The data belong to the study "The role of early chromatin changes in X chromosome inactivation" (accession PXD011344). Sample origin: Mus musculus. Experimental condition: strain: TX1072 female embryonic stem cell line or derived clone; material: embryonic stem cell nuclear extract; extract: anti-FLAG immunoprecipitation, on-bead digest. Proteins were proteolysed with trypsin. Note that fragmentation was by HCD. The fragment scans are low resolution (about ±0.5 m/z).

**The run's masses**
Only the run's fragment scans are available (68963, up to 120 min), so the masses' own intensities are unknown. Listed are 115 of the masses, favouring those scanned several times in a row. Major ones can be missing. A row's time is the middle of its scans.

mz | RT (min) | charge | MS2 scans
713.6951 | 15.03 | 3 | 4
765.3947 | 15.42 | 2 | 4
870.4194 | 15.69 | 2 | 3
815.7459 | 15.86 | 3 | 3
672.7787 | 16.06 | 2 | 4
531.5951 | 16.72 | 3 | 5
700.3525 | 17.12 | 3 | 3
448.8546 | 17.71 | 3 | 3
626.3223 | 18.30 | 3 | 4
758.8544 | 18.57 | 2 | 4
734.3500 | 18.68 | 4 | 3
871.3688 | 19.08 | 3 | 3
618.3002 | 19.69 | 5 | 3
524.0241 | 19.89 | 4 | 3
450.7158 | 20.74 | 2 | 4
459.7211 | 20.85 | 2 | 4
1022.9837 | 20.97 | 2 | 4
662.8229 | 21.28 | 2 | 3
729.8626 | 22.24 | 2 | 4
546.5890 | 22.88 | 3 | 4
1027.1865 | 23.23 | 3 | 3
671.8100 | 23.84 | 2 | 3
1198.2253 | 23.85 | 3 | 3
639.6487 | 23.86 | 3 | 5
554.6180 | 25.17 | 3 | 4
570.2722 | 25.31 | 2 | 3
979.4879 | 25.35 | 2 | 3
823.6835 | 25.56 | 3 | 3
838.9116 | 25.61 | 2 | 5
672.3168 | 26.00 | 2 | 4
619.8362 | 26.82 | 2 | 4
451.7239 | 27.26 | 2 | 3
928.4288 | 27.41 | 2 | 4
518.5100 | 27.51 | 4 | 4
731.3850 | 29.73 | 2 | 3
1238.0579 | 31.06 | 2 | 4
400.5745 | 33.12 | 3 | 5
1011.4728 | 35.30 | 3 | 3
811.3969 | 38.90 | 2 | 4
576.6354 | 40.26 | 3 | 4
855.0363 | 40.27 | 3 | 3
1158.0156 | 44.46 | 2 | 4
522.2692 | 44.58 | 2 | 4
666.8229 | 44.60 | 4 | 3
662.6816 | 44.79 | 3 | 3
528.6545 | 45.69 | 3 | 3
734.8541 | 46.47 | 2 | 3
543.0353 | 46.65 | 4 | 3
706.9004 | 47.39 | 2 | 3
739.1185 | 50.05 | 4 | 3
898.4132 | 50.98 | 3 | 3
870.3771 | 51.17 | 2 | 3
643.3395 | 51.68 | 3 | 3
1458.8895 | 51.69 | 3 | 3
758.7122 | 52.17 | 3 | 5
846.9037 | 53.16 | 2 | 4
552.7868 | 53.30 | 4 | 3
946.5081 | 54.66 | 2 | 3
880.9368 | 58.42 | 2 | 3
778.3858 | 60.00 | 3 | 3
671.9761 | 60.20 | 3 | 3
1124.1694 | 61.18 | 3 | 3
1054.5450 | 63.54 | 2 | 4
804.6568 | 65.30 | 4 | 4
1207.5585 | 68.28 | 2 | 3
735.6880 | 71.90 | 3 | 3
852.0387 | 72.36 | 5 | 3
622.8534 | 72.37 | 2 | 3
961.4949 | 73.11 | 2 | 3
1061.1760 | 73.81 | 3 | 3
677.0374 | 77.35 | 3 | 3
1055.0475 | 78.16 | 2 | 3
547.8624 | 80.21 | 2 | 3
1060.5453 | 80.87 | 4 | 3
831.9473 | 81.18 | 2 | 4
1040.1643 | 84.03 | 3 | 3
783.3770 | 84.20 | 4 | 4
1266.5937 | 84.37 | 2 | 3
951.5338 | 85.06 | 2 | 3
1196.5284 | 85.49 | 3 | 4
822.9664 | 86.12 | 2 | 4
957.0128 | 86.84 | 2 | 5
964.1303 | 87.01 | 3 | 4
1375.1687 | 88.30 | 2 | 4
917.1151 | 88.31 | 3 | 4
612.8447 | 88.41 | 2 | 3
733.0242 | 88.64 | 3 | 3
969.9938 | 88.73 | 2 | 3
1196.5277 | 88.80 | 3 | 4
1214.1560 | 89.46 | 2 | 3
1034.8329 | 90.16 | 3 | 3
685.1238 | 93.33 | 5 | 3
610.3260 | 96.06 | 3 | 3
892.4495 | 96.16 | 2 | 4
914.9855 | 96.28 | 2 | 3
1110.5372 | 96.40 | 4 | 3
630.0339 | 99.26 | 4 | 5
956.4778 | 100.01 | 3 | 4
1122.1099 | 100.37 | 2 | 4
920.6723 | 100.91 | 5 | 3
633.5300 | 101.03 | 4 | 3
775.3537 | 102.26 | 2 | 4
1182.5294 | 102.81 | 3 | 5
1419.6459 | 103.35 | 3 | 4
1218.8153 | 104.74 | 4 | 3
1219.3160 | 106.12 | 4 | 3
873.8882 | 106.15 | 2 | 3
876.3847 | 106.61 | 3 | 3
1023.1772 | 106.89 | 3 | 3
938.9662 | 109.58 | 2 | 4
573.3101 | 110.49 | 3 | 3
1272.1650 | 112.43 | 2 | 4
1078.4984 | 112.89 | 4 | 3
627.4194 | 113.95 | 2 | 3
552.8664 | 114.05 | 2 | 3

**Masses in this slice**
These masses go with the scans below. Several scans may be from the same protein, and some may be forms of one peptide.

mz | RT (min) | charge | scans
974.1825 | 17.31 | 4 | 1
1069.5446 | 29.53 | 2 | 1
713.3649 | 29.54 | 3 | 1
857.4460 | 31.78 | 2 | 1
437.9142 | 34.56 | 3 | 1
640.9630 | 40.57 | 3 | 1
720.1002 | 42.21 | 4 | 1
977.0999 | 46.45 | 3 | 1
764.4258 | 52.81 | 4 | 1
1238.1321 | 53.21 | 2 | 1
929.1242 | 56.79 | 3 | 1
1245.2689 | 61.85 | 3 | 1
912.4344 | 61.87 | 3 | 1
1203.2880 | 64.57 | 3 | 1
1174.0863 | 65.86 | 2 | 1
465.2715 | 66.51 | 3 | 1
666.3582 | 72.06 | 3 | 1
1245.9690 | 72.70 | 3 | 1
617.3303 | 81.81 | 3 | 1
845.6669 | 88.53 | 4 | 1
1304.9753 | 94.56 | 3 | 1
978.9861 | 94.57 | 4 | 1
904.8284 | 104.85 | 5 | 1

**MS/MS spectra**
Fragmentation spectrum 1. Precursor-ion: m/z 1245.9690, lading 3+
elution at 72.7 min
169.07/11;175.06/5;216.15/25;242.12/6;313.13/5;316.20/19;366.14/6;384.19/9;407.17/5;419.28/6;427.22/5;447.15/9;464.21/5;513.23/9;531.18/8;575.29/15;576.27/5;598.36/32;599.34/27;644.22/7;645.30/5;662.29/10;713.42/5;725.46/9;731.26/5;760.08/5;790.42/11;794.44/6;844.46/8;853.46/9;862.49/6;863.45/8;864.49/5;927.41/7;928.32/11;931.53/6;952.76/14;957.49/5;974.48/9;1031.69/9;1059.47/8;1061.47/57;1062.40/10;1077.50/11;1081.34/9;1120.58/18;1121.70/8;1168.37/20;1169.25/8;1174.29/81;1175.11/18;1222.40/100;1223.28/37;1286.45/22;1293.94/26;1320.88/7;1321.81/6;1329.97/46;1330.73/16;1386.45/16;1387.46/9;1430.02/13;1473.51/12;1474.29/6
Candidate peptides:
- SQPAFMQSSLSQPSVVLSGTAIHNFPAVQHQELAK with an M+1 precursor: 30%
- SQPAFMQSSLSQPSVVLSGTAIHN[Deamidated]FPAVQHQELAK: 25%
- SQPAFMQSSLSQ[Deamidated]PSVVLSGTAIHNFPAVQHQELAK: 25%
Protein: Protein PRRC2C (Prrc2c, Q3TLH4)
Interpreted peaks for the first candidate: 1222.40 [y23++]; 1329.97 [y25++]; 216.15 [b2]; 1286.45 [y24++]; 1120.58 [y10]; 1386.45 [y26++]; 1430.02 [y27++]; 1473.51 [y28++]; 1077.50 [b10]; 790.42 [b7]; 662.29 [b6]; 974.48 [y18++]; 384.19 [b4]; 853.46 [y7]; 725.46 [y6]; 513.23 [b5-H2O]; 1059.47 [b10-H2O]; 531.18 [b5]; 1121.70 [y10 iso1]; 1320.88 [y25-H2O++]; 366.14 [b4-H2O]; 957.49 [b19-H2O++]; 760.08 [y13++]; 313.13 [b3]; 427.22 [y7++]

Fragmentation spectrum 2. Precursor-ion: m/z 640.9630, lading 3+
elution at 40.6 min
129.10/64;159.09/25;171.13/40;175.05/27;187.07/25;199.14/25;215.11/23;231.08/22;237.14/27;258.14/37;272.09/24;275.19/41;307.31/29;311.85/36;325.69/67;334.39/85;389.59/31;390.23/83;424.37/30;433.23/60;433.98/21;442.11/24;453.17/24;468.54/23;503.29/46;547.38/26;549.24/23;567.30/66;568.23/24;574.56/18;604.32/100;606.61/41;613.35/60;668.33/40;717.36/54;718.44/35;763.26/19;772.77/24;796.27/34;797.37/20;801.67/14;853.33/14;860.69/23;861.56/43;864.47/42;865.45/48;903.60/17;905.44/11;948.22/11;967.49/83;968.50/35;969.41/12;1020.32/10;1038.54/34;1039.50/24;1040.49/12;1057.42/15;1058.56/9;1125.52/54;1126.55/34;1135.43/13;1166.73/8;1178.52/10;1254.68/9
Candidate peptides:
- HVDTNTQSACFDVIDQK: 99%
Protein: Protein PRRC2C (Prrc2c, Q3TLH4)
Interpreted peaks: 390.23 [y3]; 967.49 [y8]; 567.30 [b5]; 129.10 [y1-H2O]; 1125.52 [y10]; 717.36 [y6]; 503.29 [y4]; 864.47 [y7]; 275.19 [y2]; 668.33 [b6]; 968.50 [y8 iso1]; 796.27 [b7]; 1038.54 [y9]; 1126.55 [y10 iso1]; 237.14 [b2]; 442.11 [b8++]; 453.17 [b4]; 1039.50 [y9 iso1]; 568.23 [b5 iso1]; 549.24 [b5-H2O]; 797.37 [b7 iso1]; 1057.42 [b10]; 1058.56 [b10 iso1]

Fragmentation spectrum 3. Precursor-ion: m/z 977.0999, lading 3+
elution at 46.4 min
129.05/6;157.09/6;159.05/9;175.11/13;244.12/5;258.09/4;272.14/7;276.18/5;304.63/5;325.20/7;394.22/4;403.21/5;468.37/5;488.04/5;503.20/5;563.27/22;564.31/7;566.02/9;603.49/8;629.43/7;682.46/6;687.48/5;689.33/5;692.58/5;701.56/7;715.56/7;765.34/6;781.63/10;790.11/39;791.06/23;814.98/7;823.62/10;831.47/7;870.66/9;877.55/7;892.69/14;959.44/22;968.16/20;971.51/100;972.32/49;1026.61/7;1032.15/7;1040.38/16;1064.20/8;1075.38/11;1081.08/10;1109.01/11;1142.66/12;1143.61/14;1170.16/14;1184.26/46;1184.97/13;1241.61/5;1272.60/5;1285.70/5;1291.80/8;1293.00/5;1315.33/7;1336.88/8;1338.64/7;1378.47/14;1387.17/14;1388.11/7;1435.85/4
Candidate peptides:
- RGSFDATGSGFSMTFSSSSYSSSGYGRR: 90%
Protein: Plectin (Plec, Q9QXS1)
Interpreted peaks: 971.51 [precursor-H2O+++]; 1184.26 [y23++]; 790.11 [y23+++]; 563.27 [b5]; 1387.17 [y27++]; 1378.47 [b27++ or y27-H2O++]; 175.11 [y1]; 1142.66 [a12]; 1109.01 [b22-H2O++]; 814.98 [y15++]; 1315.33 [y25++]; 564.31 [b5 iso1]; 129.05 [a1]; 765.34 [y7-NH3]; 157.09 [y1-H2O]; 276.18 [y4++]; 1241.61 [y24++]; 304.63 [y5++]

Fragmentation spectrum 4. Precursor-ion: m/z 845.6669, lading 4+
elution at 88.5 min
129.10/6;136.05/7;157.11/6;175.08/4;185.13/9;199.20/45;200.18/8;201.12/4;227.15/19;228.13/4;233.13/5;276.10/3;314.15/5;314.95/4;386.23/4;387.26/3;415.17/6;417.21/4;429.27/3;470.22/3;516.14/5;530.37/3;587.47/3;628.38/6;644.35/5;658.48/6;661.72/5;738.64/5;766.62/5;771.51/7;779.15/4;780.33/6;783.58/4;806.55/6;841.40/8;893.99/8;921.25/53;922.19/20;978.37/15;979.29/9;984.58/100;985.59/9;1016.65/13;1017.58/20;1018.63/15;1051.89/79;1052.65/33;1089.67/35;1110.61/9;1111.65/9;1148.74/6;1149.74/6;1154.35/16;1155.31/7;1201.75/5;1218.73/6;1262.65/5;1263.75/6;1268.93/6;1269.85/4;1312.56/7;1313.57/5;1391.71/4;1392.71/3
Candidate peptides:
- ILSDPSDDTKGFFDPNTHENLTYLQLLER with an M+1 precursor: 55%
- ILSDPSDDTKGFFDPNTHEN[Deamidated]LTYLQLLER: 15%
- ILSDPSDDTKGFFDPN[Deamidated]THENLTYLQLLER: 10%
Protein: Plectin (Plec, Q9QXS1) (or a close relative)
Interpreted peaks for the first candidate: 984.58 [y25+++]; 1051.89 [y17++ or y27+++]; 921.25 [y15++]; 199.20 [a2]; 1089.67 [y28+++]; 1017.58 [y8-H2O]; 227.15 [b2]; 1154.35 [y19++]; 1018.63 [y8-H2O iso1]; 978.37 [y16++ or y25-H2O+++]; 1016.65 [y26-H2O+++]; 1111.65 [b11-H2O]; 136.05 [immonium Y]; 771.51 [y6]; 658.48 [y5]; 157.11 [y1-H2O]; 1268.93 [y21++]; 1148.74 [y9]; 1262.65 [y10]; 314.15 [b3]; 175.08 [y1]; 386.23 [y6++]; 1391.71 [y11]; 417.21 [y3]; 1392.71 [y11 iso1]; 530.37 [y4]; 429.27 [b4]

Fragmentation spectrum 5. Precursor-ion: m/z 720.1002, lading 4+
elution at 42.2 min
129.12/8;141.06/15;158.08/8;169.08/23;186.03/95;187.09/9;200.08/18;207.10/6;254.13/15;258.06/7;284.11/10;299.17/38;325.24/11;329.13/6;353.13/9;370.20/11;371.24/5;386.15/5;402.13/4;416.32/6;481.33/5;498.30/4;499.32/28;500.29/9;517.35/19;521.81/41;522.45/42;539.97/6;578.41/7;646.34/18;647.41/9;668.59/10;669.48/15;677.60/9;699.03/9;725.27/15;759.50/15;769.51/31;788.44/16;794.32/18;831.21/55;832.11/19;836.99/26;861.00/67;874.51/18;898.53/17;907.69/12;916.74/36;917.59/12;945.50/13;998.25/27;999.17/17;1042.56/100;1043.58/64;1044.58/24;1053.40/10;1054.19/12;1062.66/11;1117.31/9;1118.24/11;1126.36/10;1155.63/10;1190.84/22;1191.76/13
Candidate peptides:
- ANIAQEQQYGSHEEHLPADLETLQR: 99%
Protein: Gap junction gamma-1 protein (Gjc1, P28229)
Interpreted peaks: 1042.56 [y9]; 186.03 [b2]; 1043.58 [y9 iso1]; 521.81 [y9++]; 299.17 [b3]; 916.74 [y16++]; 499.32 [y4-H2O]; 998.25 [y17++]; 836.99 [y21+++]; 169.08 [b2-NH3]; 1190.84 [y20++]; 517.35 [y4]; 874.51 [y7]; 794.32 [y20+++]; 646.34 [y5]; 759.50 [y6]; 945.50 [y8]; 370.20 [b4]; 1155.63 [y10]; 1126.36 [y19++]; 647.41 [y5 iso1]; 353.13 [b4-NH3]; 158.08 [a2 or y1-NH3]; 578.41 [y10++]; 416.32 [y3]; 481.33 [b5-NH3]; 498.30 [b5]

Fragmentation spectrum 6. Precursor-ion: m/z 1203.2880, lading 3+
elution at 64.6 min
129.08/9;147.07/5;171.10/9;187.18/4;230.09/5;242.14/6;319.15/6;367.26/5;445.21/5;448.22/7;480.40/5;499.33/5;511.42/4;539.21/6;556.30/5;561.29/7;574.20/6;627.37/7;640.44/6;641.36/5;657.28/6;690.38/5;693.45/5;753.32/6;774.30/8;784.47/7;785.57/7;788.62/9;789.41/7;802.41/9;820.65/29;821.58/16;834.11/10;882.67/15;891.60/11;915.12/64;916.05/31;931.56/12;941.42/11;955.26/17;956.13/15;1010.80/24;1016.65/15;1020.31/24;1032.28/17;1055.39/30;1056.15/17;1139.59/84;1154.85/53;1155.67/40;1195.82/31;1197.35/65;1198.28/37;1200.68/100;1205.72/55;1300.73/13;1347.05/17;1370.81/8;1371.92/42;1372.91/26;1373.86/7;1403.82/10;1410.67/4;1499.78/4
Candidate peptides:
- STQGAEEVLKTHEEQLKEAQAVPATLQELEATK with an M+1 precursor: 55%
- STQGAEEVLKTHEEQ[Deamidated]LKEAQAVPATLQELEATK: 25%
- STQGAEEVLKTHEEQLKEAQ[Deamidated]AVPATLQELEATK: 5%
Protein: Plectin (Plec, Q9QXS1)
Interpreted peaks for the first candidate: 1200.68 [y11]; 915.12 [b9]; 1154.85 [b21++]; 916.05 [b9 iso1]; 1055.39 [b19++]; 1010.80 [b18-NH3++ or b18-H2O++]; 955.26 [b17++]; 1347.05 [y24++]; 1032.28 [y9]; 931.56 [y8]; 834.11 [b15++]; 561.29 [y5]; 448.22 [y4]; 319.15 [y3]; 574.20 [b6]; 445.21 [b5]; 230.09 [y2-H2O]; 147.07 [y1]; 1410.67 [b13]

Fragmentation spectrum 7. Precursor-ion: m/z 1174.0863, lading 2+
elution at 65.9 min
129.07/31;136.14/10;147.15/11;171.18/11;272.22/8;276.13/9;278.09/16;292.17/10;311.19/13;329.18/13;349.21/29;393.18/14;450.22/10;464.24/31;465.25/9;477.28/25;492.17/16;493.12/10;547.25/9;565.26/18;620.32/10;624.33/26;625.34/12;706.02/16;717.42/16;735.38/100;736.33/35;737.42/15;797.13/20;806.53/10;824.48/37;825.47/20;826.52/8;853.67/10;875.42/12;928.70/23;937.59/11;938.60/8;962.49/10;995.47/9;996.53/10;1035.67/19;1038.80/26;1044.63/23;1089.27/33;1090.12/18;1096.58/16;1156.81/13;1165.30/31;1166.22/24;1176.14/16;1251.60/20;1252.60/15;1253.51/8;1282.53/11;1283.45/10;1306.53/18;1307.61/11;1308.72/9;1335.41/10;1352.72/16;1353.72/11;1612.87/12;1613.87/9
Candidate peptides:
- AVTGYKDPYTGEQISLFQAMK: 99%
Protein: Plectin (Plec, Q9QXS1)
Interpreted peaks: 735.38 [b7]; 824.48 [y7]; 736.33 [b7 iso1]; 1089.27 [y19++]; 129.07 [y1-H2O]; 464.24 [a5]; 1165.30 [precursor-H2O++]; 349.21 [y3]; 1038.80 [y18++]; 624.33 [y5]; 477.28 [y4]; 928.70 [y16++]; 1251.60 [y11]; 825.47 [y7 iso1]; 1035.67 [b19++]; 492.17 [b5]; 1096.58 [b10]; 717.42 [b7-H2O]; 706.02 [b13++]; 1352.72 [y12]; 278.09 [y2]; 737.42 [y6]; 1252.60 [y11 iso1]; 311.19 [b4-H2O]; 329.18 [b4]; 625.34 [y5 iso1]; 1612.87 [y14]; 147.15 [y1]; 937.59 [y8]; 1353.72 [y12 iso1]; 1282.53 [b12]; 171.18 [b2]; 136.14 [immonium Y]; 620.32 [b6]; 1283.45 [b12 iso1]; 1613.87 [y14 iso1]; 995.47 [b9]; 938.60 [y8 iso1]; 272.22 [b3]

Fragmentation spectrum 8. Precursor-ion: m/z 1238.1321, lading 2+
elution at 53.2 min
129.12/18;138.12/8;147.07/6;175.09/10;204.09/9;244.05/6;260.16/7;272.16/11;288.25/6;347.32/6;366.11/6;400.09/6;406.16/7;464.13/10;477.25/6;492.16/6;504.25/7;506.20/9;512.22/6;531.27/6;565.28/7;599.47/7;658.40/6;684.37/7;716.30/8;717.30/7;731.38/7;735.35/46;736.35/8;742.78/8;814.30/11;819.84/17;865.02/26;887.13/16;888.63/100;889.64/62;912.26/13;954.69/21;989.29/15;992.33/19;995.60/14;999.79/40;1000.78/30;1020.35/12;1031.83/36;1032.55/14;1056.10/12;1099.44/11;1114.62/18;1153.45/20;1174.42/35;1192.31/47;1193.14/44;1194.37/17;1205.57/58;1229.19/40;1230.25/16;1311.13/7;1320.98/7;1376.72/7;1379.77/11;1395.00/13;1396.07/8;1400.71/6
Against scan 7, the neutral mass is about 128.09 Da heavier. Recurring here: that scan's b3, b5, b7, b9 and y1. Shifted by that mass, divided by the ion's charge: that scan's y2 to 406.16 (y3 here), y3 to 477.25 (y4 here), y11 to 1379.77 (y12 here), y16++ to 992.33 (y17++ here).
Candidate peptides:
- AVTGYKDPYTGEQISLFQAMKK: 90%
Protein: Plectin (Plec, Q9QXS1)
Interpreted peaks: 735.35 [b7]; 1229.19 [precursor-H2O++]; 1153.45 [b11]; 992.33 [y17++]; 129.12 [y1-H2O]; 995.60 [b9]; 1379.77 [y12]; 272.16 [b3]; 814.30 [b8-H2O]; 464.13 [a5]; 736.35 [b7 iso1]; 406.16 [y3]; 477.25 [y4]; 492.16 [b5]; 147.07 [y1]; 244.05 [a3]

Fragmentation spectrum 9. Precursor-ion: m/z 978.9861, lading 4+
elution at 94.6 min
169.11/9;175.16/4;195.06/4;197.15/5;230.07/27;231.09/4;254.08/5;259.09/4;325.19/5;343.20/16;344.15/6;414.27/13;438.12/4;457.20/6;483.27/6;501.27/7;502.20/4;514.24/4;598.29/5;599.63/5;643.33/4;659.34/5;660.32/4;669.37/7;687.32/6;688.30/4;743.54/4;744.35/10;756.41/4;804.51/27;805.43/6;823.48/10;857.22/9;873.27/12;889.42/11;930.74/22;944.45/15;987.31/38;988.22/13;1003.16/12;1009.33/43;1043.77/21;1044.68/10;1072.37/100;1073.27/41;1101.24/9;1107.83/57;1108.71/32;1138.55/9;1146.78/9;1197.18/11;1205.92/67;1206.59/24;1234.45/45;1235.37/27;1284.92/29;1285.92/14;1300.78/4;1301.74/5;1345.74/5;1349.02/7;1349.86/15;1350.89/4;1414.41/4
Candidate peptides:
- TQLASWSDPTEETGPVAGILDTETLEKVSITEAMHR: 99%
Protein: Plectin (Plec, Q9QXS1)
Interpreted peaks: 1072.37 [y19++]; 1205.92 [y22++]; 1107.83 [y20++]; 1234.45 [y23++]; 1009.33 [y28+++]; 987.31 [y17++]; 1284.92 [y24++]; 230.07 [b2]; 930.74 [y16++]; 1043.77 [y18++]; 343.20 [b3]; 944.45 [y8]; 414.27 [b4]; 1003.16 [y28-H2O+++ or y28-NH3+++]; 873.27 [y15++]; 889.42 [b8]; 823.48 [y23+++]; 744.35 [y6]; 1138.55 [y31+++]; 501.27 [b5]; 669.37 [b6-H2O]; 483.27 [b5-H2O]; 687.32 [b6]; 325.19 [b3-H2O]; 659.34 [a6]; 1345.74 [b12]; 643.33 [y5]; 175.16 [y1]; 756.41 [b7-H2O]; 1300.78 [y11]; 514.24 [y4]

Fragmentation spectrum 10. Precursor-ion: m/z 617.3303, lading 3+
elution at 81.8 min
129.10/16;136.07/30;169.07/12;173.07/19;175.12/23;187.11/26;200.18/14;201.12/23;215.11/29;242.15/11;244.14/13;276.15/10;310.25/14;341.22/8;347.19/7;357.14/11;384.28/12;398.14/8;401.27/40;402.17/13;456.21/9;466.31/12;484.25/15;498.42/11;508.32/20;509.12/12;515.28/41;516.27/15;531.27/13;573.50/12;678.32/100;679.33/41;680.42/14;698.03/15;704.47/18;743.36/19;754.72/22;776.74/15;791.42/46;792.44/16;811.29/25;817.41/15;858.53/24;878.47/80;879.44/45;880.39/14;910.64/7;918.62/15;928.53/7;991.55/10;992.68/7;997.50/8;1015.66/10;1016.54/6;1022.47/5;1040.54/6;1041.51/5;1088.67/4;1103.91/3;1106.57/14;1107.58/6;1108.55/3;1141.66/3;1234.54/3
Candidate peptides:
- FQNTEAGSPTIMLLSLK: 90%
- ITISSLQDLSIYNPER with an M+1 precursor: 5%
The evidence is split between these peptides.
Protein: Helicase-like transcription factor (Hltf, Q6PCN7)
Interpreted peaks for the first candidate: 508.32 [y9++ or b10-H2O++]; 743.36 [b14-H2O++]; 704.47 [y6]; 129.10 [y1-H2O]; 918.62 [y8]; 817.41 [y7]; 573.50 [y5]; 242.15 [y2-H2O]; 276.15 [b2]; 1015.66 [y9]; 347.19 [y3]; 1016.54 [y9 iso1]; 1141.66 [y11-H2O]

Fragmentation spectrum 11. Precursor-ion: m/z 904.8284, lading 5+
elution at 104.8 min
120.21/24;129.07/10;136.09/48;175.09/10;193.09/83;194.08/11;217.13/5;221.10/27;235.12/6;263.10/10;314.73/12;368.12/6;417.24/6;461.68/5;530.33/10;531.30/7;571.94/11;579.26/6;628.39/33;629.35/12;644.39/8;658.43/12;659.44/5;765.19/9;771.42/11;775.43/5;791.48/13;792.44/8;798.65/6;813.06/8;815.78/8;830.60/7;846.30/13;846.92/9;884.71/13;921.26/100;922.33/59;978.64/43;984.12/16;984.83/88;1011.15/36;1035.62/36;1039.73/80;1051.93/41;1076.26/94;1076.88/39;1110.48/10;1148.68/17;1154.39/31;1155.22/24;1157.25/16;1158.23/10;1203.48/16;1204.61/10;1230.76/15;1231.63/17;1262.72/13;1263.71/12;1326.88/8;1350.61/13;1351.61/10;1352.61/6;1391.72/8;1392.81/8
Candidate peptides:
- GYFDEEMNRILSDPSDDTKGFFDPNTHENLTYLQLLER: 98%
Protein: Plectin (Plec, Q9QXS1)
Interpreted peaks: 921.26 [y15++]; 193.09 [a2]; 136.09 [immonium Y]; 978.64 [y16++]; 1051.93 [y27+++ or y17++]; 1035.62 [y8]; 628.39 [b10++]; 1154.39 [y19++]; 221.10 [b2]; 120.21 [immonium F]; 1148.68 [y9]; 984.12 [y25+++ or b17-H2O++]; 1262.72 [y10]; 1350.61 [b11-H2O]; 846.30 [y21+++]; 884.71 [y22+++]; 1263.71 [y10 iso1]; 658.43 [y5]; 771.42 [y6]; 571.94 [b9++]; 530.33 [y4]; 175.09 [y1]; 765.19 [y12++]; 815.78 [y13++]; 1392.81 [y11 iso1]; 1391.72 [y11]; 368.12 [b3]; 417.24 [y3]; 659.44 [y5 iso1]

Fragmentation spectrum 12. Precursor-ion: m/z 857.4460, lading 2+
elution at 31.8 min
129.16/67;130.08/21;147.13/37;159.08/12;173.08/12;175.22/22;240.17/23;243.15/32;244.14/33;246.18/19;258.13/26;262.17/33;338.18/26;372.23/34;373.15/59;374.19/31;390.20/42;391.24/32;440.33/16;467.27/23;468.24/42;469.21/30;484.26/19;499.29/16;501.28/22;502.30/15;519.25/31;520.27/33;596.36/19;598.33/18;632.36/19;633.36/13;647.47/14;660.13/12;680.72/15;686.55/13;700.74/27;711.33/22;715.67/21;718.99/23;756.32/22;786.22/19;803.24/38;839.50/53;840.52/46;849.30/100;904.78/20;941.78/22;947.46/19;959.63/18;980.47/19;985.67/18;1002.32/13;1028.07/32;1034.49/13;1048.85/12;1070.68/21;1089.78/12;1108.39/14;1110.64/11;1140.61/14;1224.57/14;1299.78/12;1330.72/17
Candidate peptides:
- ELAQEQARRLQEDK: 95%
Protein: Plectin (Plec, Q9QXS1)
Interpreted peaks: 129.16 [y1-H2O]; 373.15 [y3-H2O]; 147.13 [y1]; 244.14 [y2-H2O]; 262.17 [y2]; 391.24 [y3]; 243.15 [b2]; 519.25 [y4]; 501.28 [y4-H2O]; 632.36 [y5]; 598.33 [b10++]

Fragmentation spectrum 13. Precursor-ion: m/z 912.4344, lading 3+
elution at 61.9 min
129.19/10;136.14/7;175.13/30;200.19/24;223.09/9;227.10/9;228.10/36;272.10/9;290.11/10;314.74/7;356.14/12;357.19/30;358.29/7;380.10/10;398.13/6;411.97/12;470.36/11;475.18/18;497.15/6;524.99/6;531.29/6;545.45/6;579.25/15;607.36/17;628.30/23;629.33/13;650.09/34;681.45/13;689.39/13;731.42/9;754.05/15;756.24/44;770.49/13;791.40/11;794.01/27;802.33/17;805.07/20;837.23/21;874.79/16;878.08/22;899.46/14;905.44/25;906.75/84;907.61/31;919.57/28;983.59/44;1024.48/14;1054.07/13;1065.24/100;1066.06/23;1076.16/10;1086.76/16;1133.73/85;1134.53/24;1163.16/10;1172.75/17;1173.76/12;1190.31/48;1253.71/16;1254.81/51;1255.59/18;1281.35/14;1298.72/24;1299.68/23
Candidate peptides:
- NLELHYQAFLRDSQDAGGFGPEDR: 90%
Protein: Plectin (Plec, Q9QXS1)
Interpreted peaks: 1065.24 [y19++]; 1133.73 [y20++]; 906.75 [precursor-H2O+++]; 1254.81 [y22++]; 1190.31 [y21++]; 756.24 [y20+++]; 983.59 [y18++]; 228.10 [b2]; 175.13 [y1]; 357.19 [b3]; 919.57 [y17++]; 905.44 [y9]; 200.19 [a2]; 607.36 [b5]; 874.79 [y23+++ or y16-H2O++]; 754.05 [y14++]; 1281.35 [b23++]; 770.49 [b6]; 470.36 [b4]; 290.11 [y2]; 272.10 [y2-H2O]; 136.14 [immonium Y]; 358.29 [b3 iso1]

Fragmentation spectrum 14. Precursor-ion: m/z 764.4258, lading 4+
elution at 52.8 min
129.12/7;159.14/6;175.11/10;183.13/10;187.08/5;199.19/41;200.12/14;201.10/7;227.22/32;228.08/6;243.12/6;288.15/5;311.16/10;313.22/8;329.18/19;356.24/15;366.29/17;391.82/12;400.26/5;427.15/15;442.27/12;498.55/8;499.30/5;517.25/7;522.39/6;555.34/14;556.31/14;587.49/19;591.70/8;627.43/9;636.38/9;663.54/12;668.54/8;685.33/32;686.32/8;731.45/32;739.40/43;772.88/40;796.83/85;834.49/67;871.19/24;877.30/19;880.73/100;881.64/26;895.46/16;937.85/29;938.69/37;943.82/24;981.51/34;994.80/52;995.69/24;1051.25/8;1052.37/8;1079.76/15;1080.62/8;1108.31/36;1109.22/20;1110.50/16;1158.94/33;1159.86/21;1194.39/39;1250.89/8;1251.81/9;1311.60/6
Candidate peptides:
- LLEAQIATGGIIDPVHSHRVPVDVAYKR: 99%
Protein: Plectin (Plec, Q9QXS1)
Interpreted peaks: 880.73 [y15++]; 796.83 [y22+++]; 834.49 [y23+++]; 994.80 [y17++]; 739.40 [b7]; 199.19 [a2]; 772.88 [y21+++]; 1194.39 [y22++]; 1108.31 [y20++]; 981.51 [y27+++]; 1158.94 [y21++]; 227.22 [b2]; 943.82 [y26+++]; 587.49 [y15+++]; 356.24 [b3]; 427.15 [b4]; 1079.76 [y19++]; 555.34 [b5]; 663.54 [y17+++]; 175.11 [y1]; 636.38 [y5]; 1250.89 [y23++ or b24-H2O++]; 1051.25 [y18++]; 668.54 [b6]

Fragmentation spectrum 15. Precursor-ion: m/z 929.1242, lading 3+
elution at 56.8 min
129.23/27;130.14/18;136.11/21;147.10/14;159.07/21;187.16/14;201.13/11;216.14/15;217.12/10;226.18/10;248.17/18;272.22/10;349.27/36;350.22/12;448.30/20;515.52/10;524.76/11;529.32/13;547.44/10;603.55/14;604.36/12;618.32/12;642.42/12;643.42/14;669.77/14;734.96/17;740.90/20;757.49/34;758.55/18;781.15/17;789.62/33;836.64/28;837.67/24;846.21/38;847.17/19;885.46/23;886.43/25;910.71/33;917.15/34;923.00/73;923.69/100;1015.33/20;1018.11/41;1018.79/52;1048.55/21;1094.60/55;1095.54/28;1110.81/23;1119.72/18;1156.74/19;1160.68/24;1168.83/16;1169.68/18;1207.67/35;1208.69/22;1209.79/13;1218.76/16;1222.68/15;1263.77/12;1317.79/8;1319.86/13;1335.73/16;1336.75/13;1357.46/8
Candidate peptides:
- NREELDKYWSQ[Deamidated]QIEESTTVVTTK: 35%
- NREELDKYWSQQ[Deamidated]IEESTTVVTTK: 25%
- NREELDKYWSQQIEESTTVVTTK with an M+1 precursor: 15%
- N[Deamidated]REELDKYWSQQIEESTTVVTTK: 10%
Protein: Keratin, type I cytoskeletal 18 (Krt18, P05784) (or a close relative)
Interpreted peaks for the first candidate: 1094.60 [y10]; 1018.79 [b16++]; 846.21 [b13++]; 349.27 [y3]; 1207.67 [y11]; 757.49 [b6]; 910.71 [b14++]; 789.62 [b12++]; 1095.54 [y10 iso1]; 836.64 [y8]; 129.23 [y1-H2O]; 1160.68 [b19-H2O++]; 885.46 [b7]; 1208.69 [y11 iso1]; 159.07 [immonium W]; 1048.55 [b8]; 136.11 [immonium Y]; 1015.33 [y17++]; 448.30 [y4]; 758.55 [b6 iso1]; 1169.68 [b19++]; 248.17 [y2]; 1335.73 [y12]; 147.10 [y1]; 529.32 [b4]; 1336.75 [y12 iso1]; 350.22 [y3 iso1]; 642.42 [b5]; 524.76 [b8++]; 547.44 [y5]; 1317.79 [y12-H2O]

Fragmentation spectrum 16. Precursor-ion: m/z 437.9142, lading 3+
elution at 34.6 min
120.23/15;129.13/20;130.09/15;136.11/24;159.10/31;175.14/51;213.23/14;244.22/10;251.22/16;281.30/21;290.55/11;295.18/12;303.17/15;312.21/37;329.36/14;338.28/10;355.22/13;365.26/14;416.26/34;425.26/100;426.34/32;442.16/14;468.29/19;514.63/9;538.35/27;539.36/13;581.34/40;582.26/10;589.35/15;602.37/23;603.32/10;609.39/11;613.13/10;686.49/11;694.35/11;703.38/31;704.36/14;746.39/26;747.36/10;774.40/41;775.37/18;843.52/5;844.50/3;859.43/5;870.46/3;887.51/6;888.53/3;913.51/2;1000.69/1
Candidate peptides:
- DGRLFNAIIHR: 99%
Protein: Plectin (Plec, Q9QXS1)
Interpreted peaks: 425.26 [y3]; 175.14 [y1]; 774.40 [b7]; 312.21 [y2]; 426.34 [y3 iso1]; 703.38 [b6]; 538.35 [y4]; 775.37 [b7 iso1]; 589.35 [b5]; 120.23 [immonium F]; 704.36 [b6 iso1]; 442.16 [b4]; 539.36 [y4 iso1]; 295.18 [b5++ or y2-NH3]; 609.39 [y5]; 887.51 [b8]; 888.53 [b8 iso1]; 1000.69 [b9]

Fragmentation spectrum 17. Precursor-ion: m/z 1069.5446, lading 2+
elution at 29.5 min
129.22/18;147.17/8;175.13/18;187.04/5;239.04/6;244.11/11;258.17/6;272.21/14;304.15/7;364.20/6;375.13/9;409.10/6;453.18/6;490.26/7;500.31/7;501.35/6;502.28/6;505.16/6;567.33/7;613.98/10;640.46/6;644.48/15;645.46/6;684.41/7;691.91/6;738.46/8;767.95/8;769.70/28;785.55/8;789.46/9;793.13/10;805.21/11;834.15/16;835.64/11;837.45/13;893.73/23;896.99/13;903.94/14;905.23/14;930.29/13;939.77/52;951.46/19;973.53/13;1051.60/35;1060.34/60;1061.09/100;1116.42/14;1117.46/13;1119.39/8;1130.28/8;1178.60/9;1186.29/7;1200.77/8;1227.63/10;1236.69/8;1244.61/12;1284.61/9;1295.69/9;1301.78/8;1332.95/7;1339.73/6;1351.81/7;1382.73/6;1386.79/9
Candidate peptides:
- TLQEEHVTVAQLREEAER: 99%
Protein: Plectin (Plec, Q9QXS1)
Interpreted peaks: 1060.34 [precursor-H2O++]; 769.70 [y13++]; 175.13 [y1]; 834.15 [y14++]; 837.45 [b7]; 789.46 [y6]; 375.13 [y3]; 1284.61 [y11-NH3]; 738.46 [b6]; 1200.77 [y10]; 1236.69 [b11]; 1301.78 [y11]; 304.15 [y2]; 1382.73 [y12-H2O]; 691.91 [y12-H2O++]; 187.04 [a2]

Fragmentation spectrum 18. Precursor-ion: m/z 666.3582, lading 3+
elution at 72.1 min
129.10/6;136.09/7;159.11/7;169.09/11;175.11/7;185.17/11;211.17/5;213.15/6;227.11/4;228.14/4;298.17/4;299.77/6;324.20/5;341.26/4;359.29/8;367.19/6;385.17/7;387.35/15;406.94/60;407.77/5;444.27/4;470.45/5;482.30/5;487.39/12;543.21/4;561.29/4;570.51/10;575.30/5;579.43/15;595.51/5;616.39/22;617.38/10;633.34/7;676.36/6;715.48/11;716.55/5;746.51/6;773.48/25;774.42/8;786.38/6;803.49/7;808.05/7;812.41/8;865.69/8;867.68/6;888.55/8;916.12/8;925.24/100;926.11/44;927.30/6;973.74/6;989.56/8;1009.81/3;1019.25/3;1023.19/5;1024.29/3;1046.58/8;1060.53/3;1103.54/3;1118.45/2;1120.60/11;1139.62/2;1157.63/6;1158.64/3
Candidate peptides:
- ASPLLLSSAPATDPTDAITR: 99%
Protein: DISP complex protein LRCH3 (Lrch3, Q8BVU0)
Interpreted peaks: 773.48 [y7]; 387.35 [y7++]; 579.43 [y11++]; 185.17 [b4++]; 570.51 [y11-H2O++]; 888.55 [y8]; 812.41 [a9]; 774.42 [y7 iso1]; 989.56 [y9]; 175.11 [y1]; 159.11 [b2]; 676.36 [y6]; 1157.63 [y11]; 575.30 [y5]; 482.30 [b5]; 595.51 [b6]; 1060.53 [y10]; 1158.64 [y11 iso1]

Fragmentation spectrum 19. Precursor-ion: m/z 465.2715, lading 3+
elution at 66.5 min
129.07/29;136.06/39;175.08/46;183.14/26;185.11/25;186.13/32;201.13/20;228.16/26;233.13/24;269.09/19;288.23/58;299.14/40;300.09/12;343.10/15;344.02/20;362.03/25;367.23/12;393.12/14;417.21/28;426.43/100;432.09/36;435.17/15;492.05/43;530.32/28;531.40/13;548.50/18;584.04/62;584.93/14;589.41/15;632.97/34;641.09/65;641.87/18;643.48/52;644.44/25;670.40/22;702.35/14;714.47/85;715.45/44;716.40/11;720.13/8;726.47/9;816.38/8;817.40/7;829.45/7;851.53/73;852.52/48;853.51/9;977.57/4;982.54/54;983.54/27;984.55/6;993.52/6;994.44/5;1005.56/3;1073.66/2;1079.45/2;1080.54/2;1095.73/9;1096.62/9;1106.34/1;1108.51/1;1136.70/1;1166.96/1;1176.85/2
Candidate peptides:
- INALMHALIELR: 99%
Protein: Helicase-like transcription factor (Hltf, Q6PCN7)
Interpreted peaks: 426.43 [y7++]; 714.47 [y6]; 851.53 [y7]; 641.09 [y11++]; 584.04 [y10++]; 288.23 [y2]; 982.54 [y8]; 643.48 [y5]; 852.52 [y7 iso1]; 175.08 [y1]; 715.45 [y6 iso1]; 492.05 [y8++]; 299.14 [b3]; 530.32 [y4]; 417.21 [y3]; 983.54 [y8 iso1]; 228.16 [b2]; 644.44 [y5 iso1]; 548.50 [y9++]; 531.40 [y4 iso1]; 367.23 [b7-H2O++]; 1095.73 [y9]; 977.57 [b9]

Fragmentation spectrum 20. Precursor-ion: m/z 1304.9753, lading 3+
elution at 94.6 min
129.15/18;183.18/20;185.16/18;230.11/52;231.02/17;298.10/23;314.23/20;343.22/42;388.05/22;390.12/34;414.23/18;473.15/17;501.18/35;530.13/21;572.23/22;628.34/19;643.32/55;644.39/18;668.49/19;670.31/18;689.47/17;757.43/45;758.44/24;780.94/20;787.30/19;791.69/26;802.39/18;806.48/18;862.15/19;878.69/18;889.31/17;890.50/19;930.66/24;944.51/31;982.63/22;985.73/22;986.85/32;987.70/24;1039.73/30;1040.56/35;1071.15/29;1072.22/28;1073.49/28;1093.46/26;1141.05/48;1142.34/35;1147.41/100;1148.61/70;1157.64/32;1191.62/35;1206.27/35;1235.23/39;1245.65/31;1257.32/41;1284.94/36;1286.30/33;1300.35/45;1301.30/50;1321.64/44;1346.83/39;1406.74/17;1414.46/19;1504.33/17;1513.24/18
The same neutral mass as scan 9, in a different charge state and at about the same time. The peaks in common include that scan's b3, b4, b5, b8, y5, y8, y16++ and y24++.
Candidate peptides:
- TQLASWSDPTEETGPVAGILDTETLEKVSITEAMHR: 90%
Protein: Plectin (Plec, Q9QXS1)
Interpreted peaks: 643.32 [y5]; 230.11 [b2]; 343.22 [b3]; 1284.94 [y24++]; 501.18 [b5]; 944.51 [y8]; 930.66 [y16++]; 1513.24 [y28++]; 414.23 [b4]; 670.31 [b6-NH3]; 644.39 [y5 iso1]; 889.31 [b8]

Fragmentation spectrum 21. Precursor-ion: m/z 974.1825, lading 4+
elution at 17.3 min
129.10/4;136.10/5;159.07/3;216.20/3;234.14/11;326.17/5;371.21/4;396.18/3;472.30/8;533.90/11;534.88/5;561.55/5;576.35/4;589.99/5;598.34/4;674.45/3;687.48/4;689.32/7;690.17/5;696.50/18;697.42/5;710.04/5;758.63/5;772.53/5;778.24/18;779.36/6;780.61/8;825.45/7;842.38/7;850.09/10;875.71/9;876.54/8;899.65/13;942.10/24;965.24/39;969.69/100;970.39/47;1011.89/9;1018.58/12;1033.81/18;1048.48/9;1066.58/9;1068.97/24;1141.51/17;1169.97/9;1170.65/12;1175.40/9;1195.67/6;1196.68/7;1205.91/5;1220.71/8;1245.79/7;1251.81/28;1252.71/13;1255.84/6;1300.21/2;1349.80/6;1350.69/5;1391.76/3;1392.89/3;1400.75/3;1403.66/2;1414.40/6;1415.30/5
Candidate peptides:
- SAEETGDARPETAMDHEHMTAAYPVEHSQLETHSK with an M+1 precursor: 35%
Protein: Protein PRRC2C (Prrc2c, Q3TLH4), if the peptide is right
Interpreted peaks: 969.69 [precursor-H2O++++]; 965.24 [y17++]; 1251.81 [b23++]; 778.24 [y20+++ or y13++]; 1033.81 [y18++]; 696.50 [y12++ or y6-H2O]; 1141.51 [b31+++]; 899.65 [y16++]; 533.90 [y9++]; 234.14 [y2]; 850.09 [b16++]; 1048.48 [b19++ or y9-H2O]; 1169.97 [b22++]; 1066.58 [y9]; 780.61 [b22+++]; 1220.71 [b33+++]; 472.30 [y4]; 1245.79 [y33+++]; 842.38 [y7]; 825.45 [y7-NH3]; 1414.40 [b26++]; 1349.80 [b25++]; 1195.67 [y10]; 136.10 [immonium Y]; 371.21 [y3]; 129.10 [y1-H2O]; 598.34 [y10++]; 1392.89 [y12 iso1]; 1391.76 [y12]; 216.20 [y2-H2O]; 159.07 [b2]; 1300.21 [b24++]

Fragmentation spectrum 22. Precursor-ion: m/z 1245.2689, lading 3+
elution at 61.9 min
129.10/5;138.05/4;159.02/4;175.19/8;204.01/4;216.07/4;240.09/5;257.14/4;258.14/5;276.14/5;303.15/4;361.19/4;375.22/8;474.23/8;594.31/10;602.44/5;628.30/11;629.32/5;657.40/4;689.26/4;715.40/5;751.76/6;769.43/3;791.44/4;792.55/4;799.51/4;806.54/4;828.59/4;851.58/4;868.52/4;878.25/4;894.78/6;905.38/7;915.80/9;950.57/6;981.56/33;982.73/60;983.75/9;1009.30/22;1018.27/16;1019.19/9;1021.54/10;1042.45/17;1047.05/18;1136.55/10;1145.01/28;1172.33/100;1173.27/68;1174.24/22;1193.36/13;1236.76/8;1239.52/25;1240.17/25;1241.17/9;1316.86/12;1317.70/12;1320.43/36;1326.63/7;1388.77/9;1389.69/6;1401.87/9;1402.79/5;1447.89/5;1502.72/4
Candidate peptides:
- SAGSPSSDQDEKQLGQDESTAITSEQNDILKVVEK: 90%
Protein: Protein PRRC2C (Prrc2c, Q3TLH4)
Interpreted peaks: 1172.33 [b12-NH3]; 1173.27 [b12-NH3 iso1]; 1145.01 [y31+++]; 1239.52 [precursor-H2O+++]; 1317.70 [b13]; 1401.87 [y12 or y25++]; 375.22 [y3]; 474.23 [y4]; 894.78 [y16++]; 129.10 [y1-H2O]; 715.40 [y6]; 258.14 [y2-H2O]; 276.14 [y2]; 602.44 [y5]; 216.07 [b3]; 806.54 [y22+++]; 689.26 [b8]; 303.15 [b4]; 828.59 [y7]; 1502.72 [y13]; 159.02 [b2]

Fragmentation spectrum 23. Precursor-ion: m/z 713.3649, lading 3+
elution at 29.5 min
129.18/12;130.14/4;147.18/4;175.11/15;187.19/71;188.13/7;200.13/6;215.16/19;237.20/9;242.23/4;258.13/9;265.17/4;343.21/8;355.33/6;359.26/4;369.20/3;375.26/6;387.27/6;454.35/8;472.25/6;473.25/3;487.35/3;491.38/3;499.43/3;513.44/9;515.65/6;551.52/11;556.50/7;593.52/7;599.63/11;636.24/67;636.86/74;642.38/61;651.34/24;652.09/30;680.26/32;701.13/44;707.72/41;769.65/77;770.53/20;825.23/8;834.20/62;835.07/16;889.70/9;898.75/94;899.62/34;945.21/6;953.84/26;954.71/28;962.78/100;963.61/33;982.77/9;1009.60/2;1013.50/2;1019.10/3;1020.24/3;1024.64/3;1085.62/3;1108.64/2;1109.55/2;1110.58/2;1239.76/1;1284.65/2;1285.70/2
The same neutral mass as scan 17, in a different charge state and at about the same time. Shared peaks include that scan's y1, y3, y13++ and y14++.
Candidate peptides:
- TLQEEHVTVAQLREEAER: 99%
Protein: Plectin (Plec, Q9QXS1)
Interpreted peaks: 962.78 [y16++]; 898.75 [y15++]; 769.65 [y13++]; 187.19 [a2]; 834.20 [y14++]; 642.38 [y16+++ or y11-H2O++]; 701.13 [y12++]; 707.72 [precursor-H2O+++]; 953.84 [y16-H2O++ or y16-NH3++]; 651.34 [y11++]; 215.16 [b2]; 175.11 [y1]; 599.63 [y15+++]; 551.52 [y9++]; 513.44 [y13+++]; 889.70 [y15-H2O++]; 982.77 [b17++]; 825.23 [y14-H2O++ or y14-NH3++]; 454.35 [b4-H2O]; 343.21 [b3]; 556.50 [y14+++]; 472.25 [b4]; 375.26 [y3]; 1019.10 [y17++]; 487.35 [y4-NH3]; 473.25 [b4 iso1]; 1108.64 [b10]

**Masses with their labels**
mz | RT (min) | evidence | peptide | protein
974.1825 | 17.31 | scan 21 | SAEETGDARPETAMDHEHMTAAYPVEHSQLETHSK with an M+1 precursor (only a guess) | Prrc2c, if the peptide is right
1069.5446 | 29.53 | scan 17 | TLQEEHVTVAQLREEAER | Plec
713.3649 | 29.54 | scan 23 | TLQEEHVTVAQLREEAER | Plec
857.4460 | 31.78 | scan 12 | ELAQEQARRLQEDK | Plec
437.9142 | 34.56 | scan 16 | DGRLFNAIIHR | Plec
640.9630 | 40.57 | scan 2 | HVDTNTQSACFDVIDQK | Prrc2c
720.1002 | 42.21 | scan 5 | ANIAQEQQYGSHEEHLPADLETLQR | Gjc1
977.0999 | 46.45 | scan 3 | RGSFDATGSGFSMTFSSSSYSSSGYGRR | Plec
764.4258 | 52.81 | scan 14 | LLEAQIATGGIIDPVHSHRVPVDVAYKR | Plec
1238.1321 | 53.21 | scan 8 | AVTGYKDPYTGEQISLFQAMKK | Plec
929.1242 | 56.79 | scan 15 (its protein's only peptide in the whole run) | NREELDKYWSQ[Deamidated]QIEESTTVVTTK (modification uncertain) | Krt18 (or a close relative) (rests on one peptide)
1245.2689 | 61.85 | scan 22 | SAGSPSSDQDEKQLGQDESTAITSEQNDILKVVEK | Prrc2c
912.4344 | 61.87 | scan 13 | NLELHYQAFLRDSQDAGGFGPEDR | Plec
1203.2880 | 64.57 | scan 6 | STQGAEEVLKTHEEQLKEAQAVPATLQELEATK with an M+1 precursor (modification uncertain) | Plec
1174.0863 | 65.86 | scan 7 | AVTGYKDPYTGEQISLFQAMK | Plec
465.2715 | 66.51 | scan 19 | INALMHALIELR | Hltf
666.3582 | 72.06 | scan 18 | ASPLLLSSAPATDPTDAITR | Lrch3
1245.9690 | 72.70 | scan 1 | SQPAFMQSSLSQPSVVLSGTAIHNFPAVQHQELAK with an M+1 precursor (modification uncertain) | Prrc2c
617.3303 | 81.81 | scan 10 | FQNTEAGSPTIMLLSLK | Hltf
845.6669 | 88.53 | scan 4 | ILSDPSDDTKGFFDPNTHENLTYLQLLER with an M+1 precursor (modification uncertain) | Plec (or a close relative)
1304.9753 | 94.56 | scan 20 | TQLASWSDPTEETGPVAGILDTETLEKVSITEAMHR | Plec
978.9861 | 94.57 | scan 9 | TQLASWSDPTEETGPVAGILDTETLEKVSITEAMHR | Plec
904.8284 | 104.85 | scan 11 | GYFDEEMNRILSDPSDDTKGFFDPNTHENLTYLQLLER | Plec

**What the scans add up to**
- Scans 1, 2 and 22: 3 peptides of Protein PRRC2C (Prrc2c, Q3TLH4). These scans cover residues 186-220, 861-877 and 2421-2455 of its 2846 residues. Scan 21 may belong here too.
- Scans 3, 4, 6, 7, 8, 9, 11, 12, 13, 14, 16, 17, 20 and 23: 12 peptides of Plectin (Plec, Q9QXS1). These scans cover residues 337-347, 1073-1096, 1242-1274, 1740-1757, 2482-2495, 2917-2938, 2949-3014, 4409-4444 and 4647-4674 of its 4691 residues. 1 of the peptides could also come from a close relative.
- Scans 10 and 19: 2 peptides of Helicase-like transcription factor (Hltf, Q6PCN7). These scans cover residues 829-840 and 891-907 of its 1003 residues.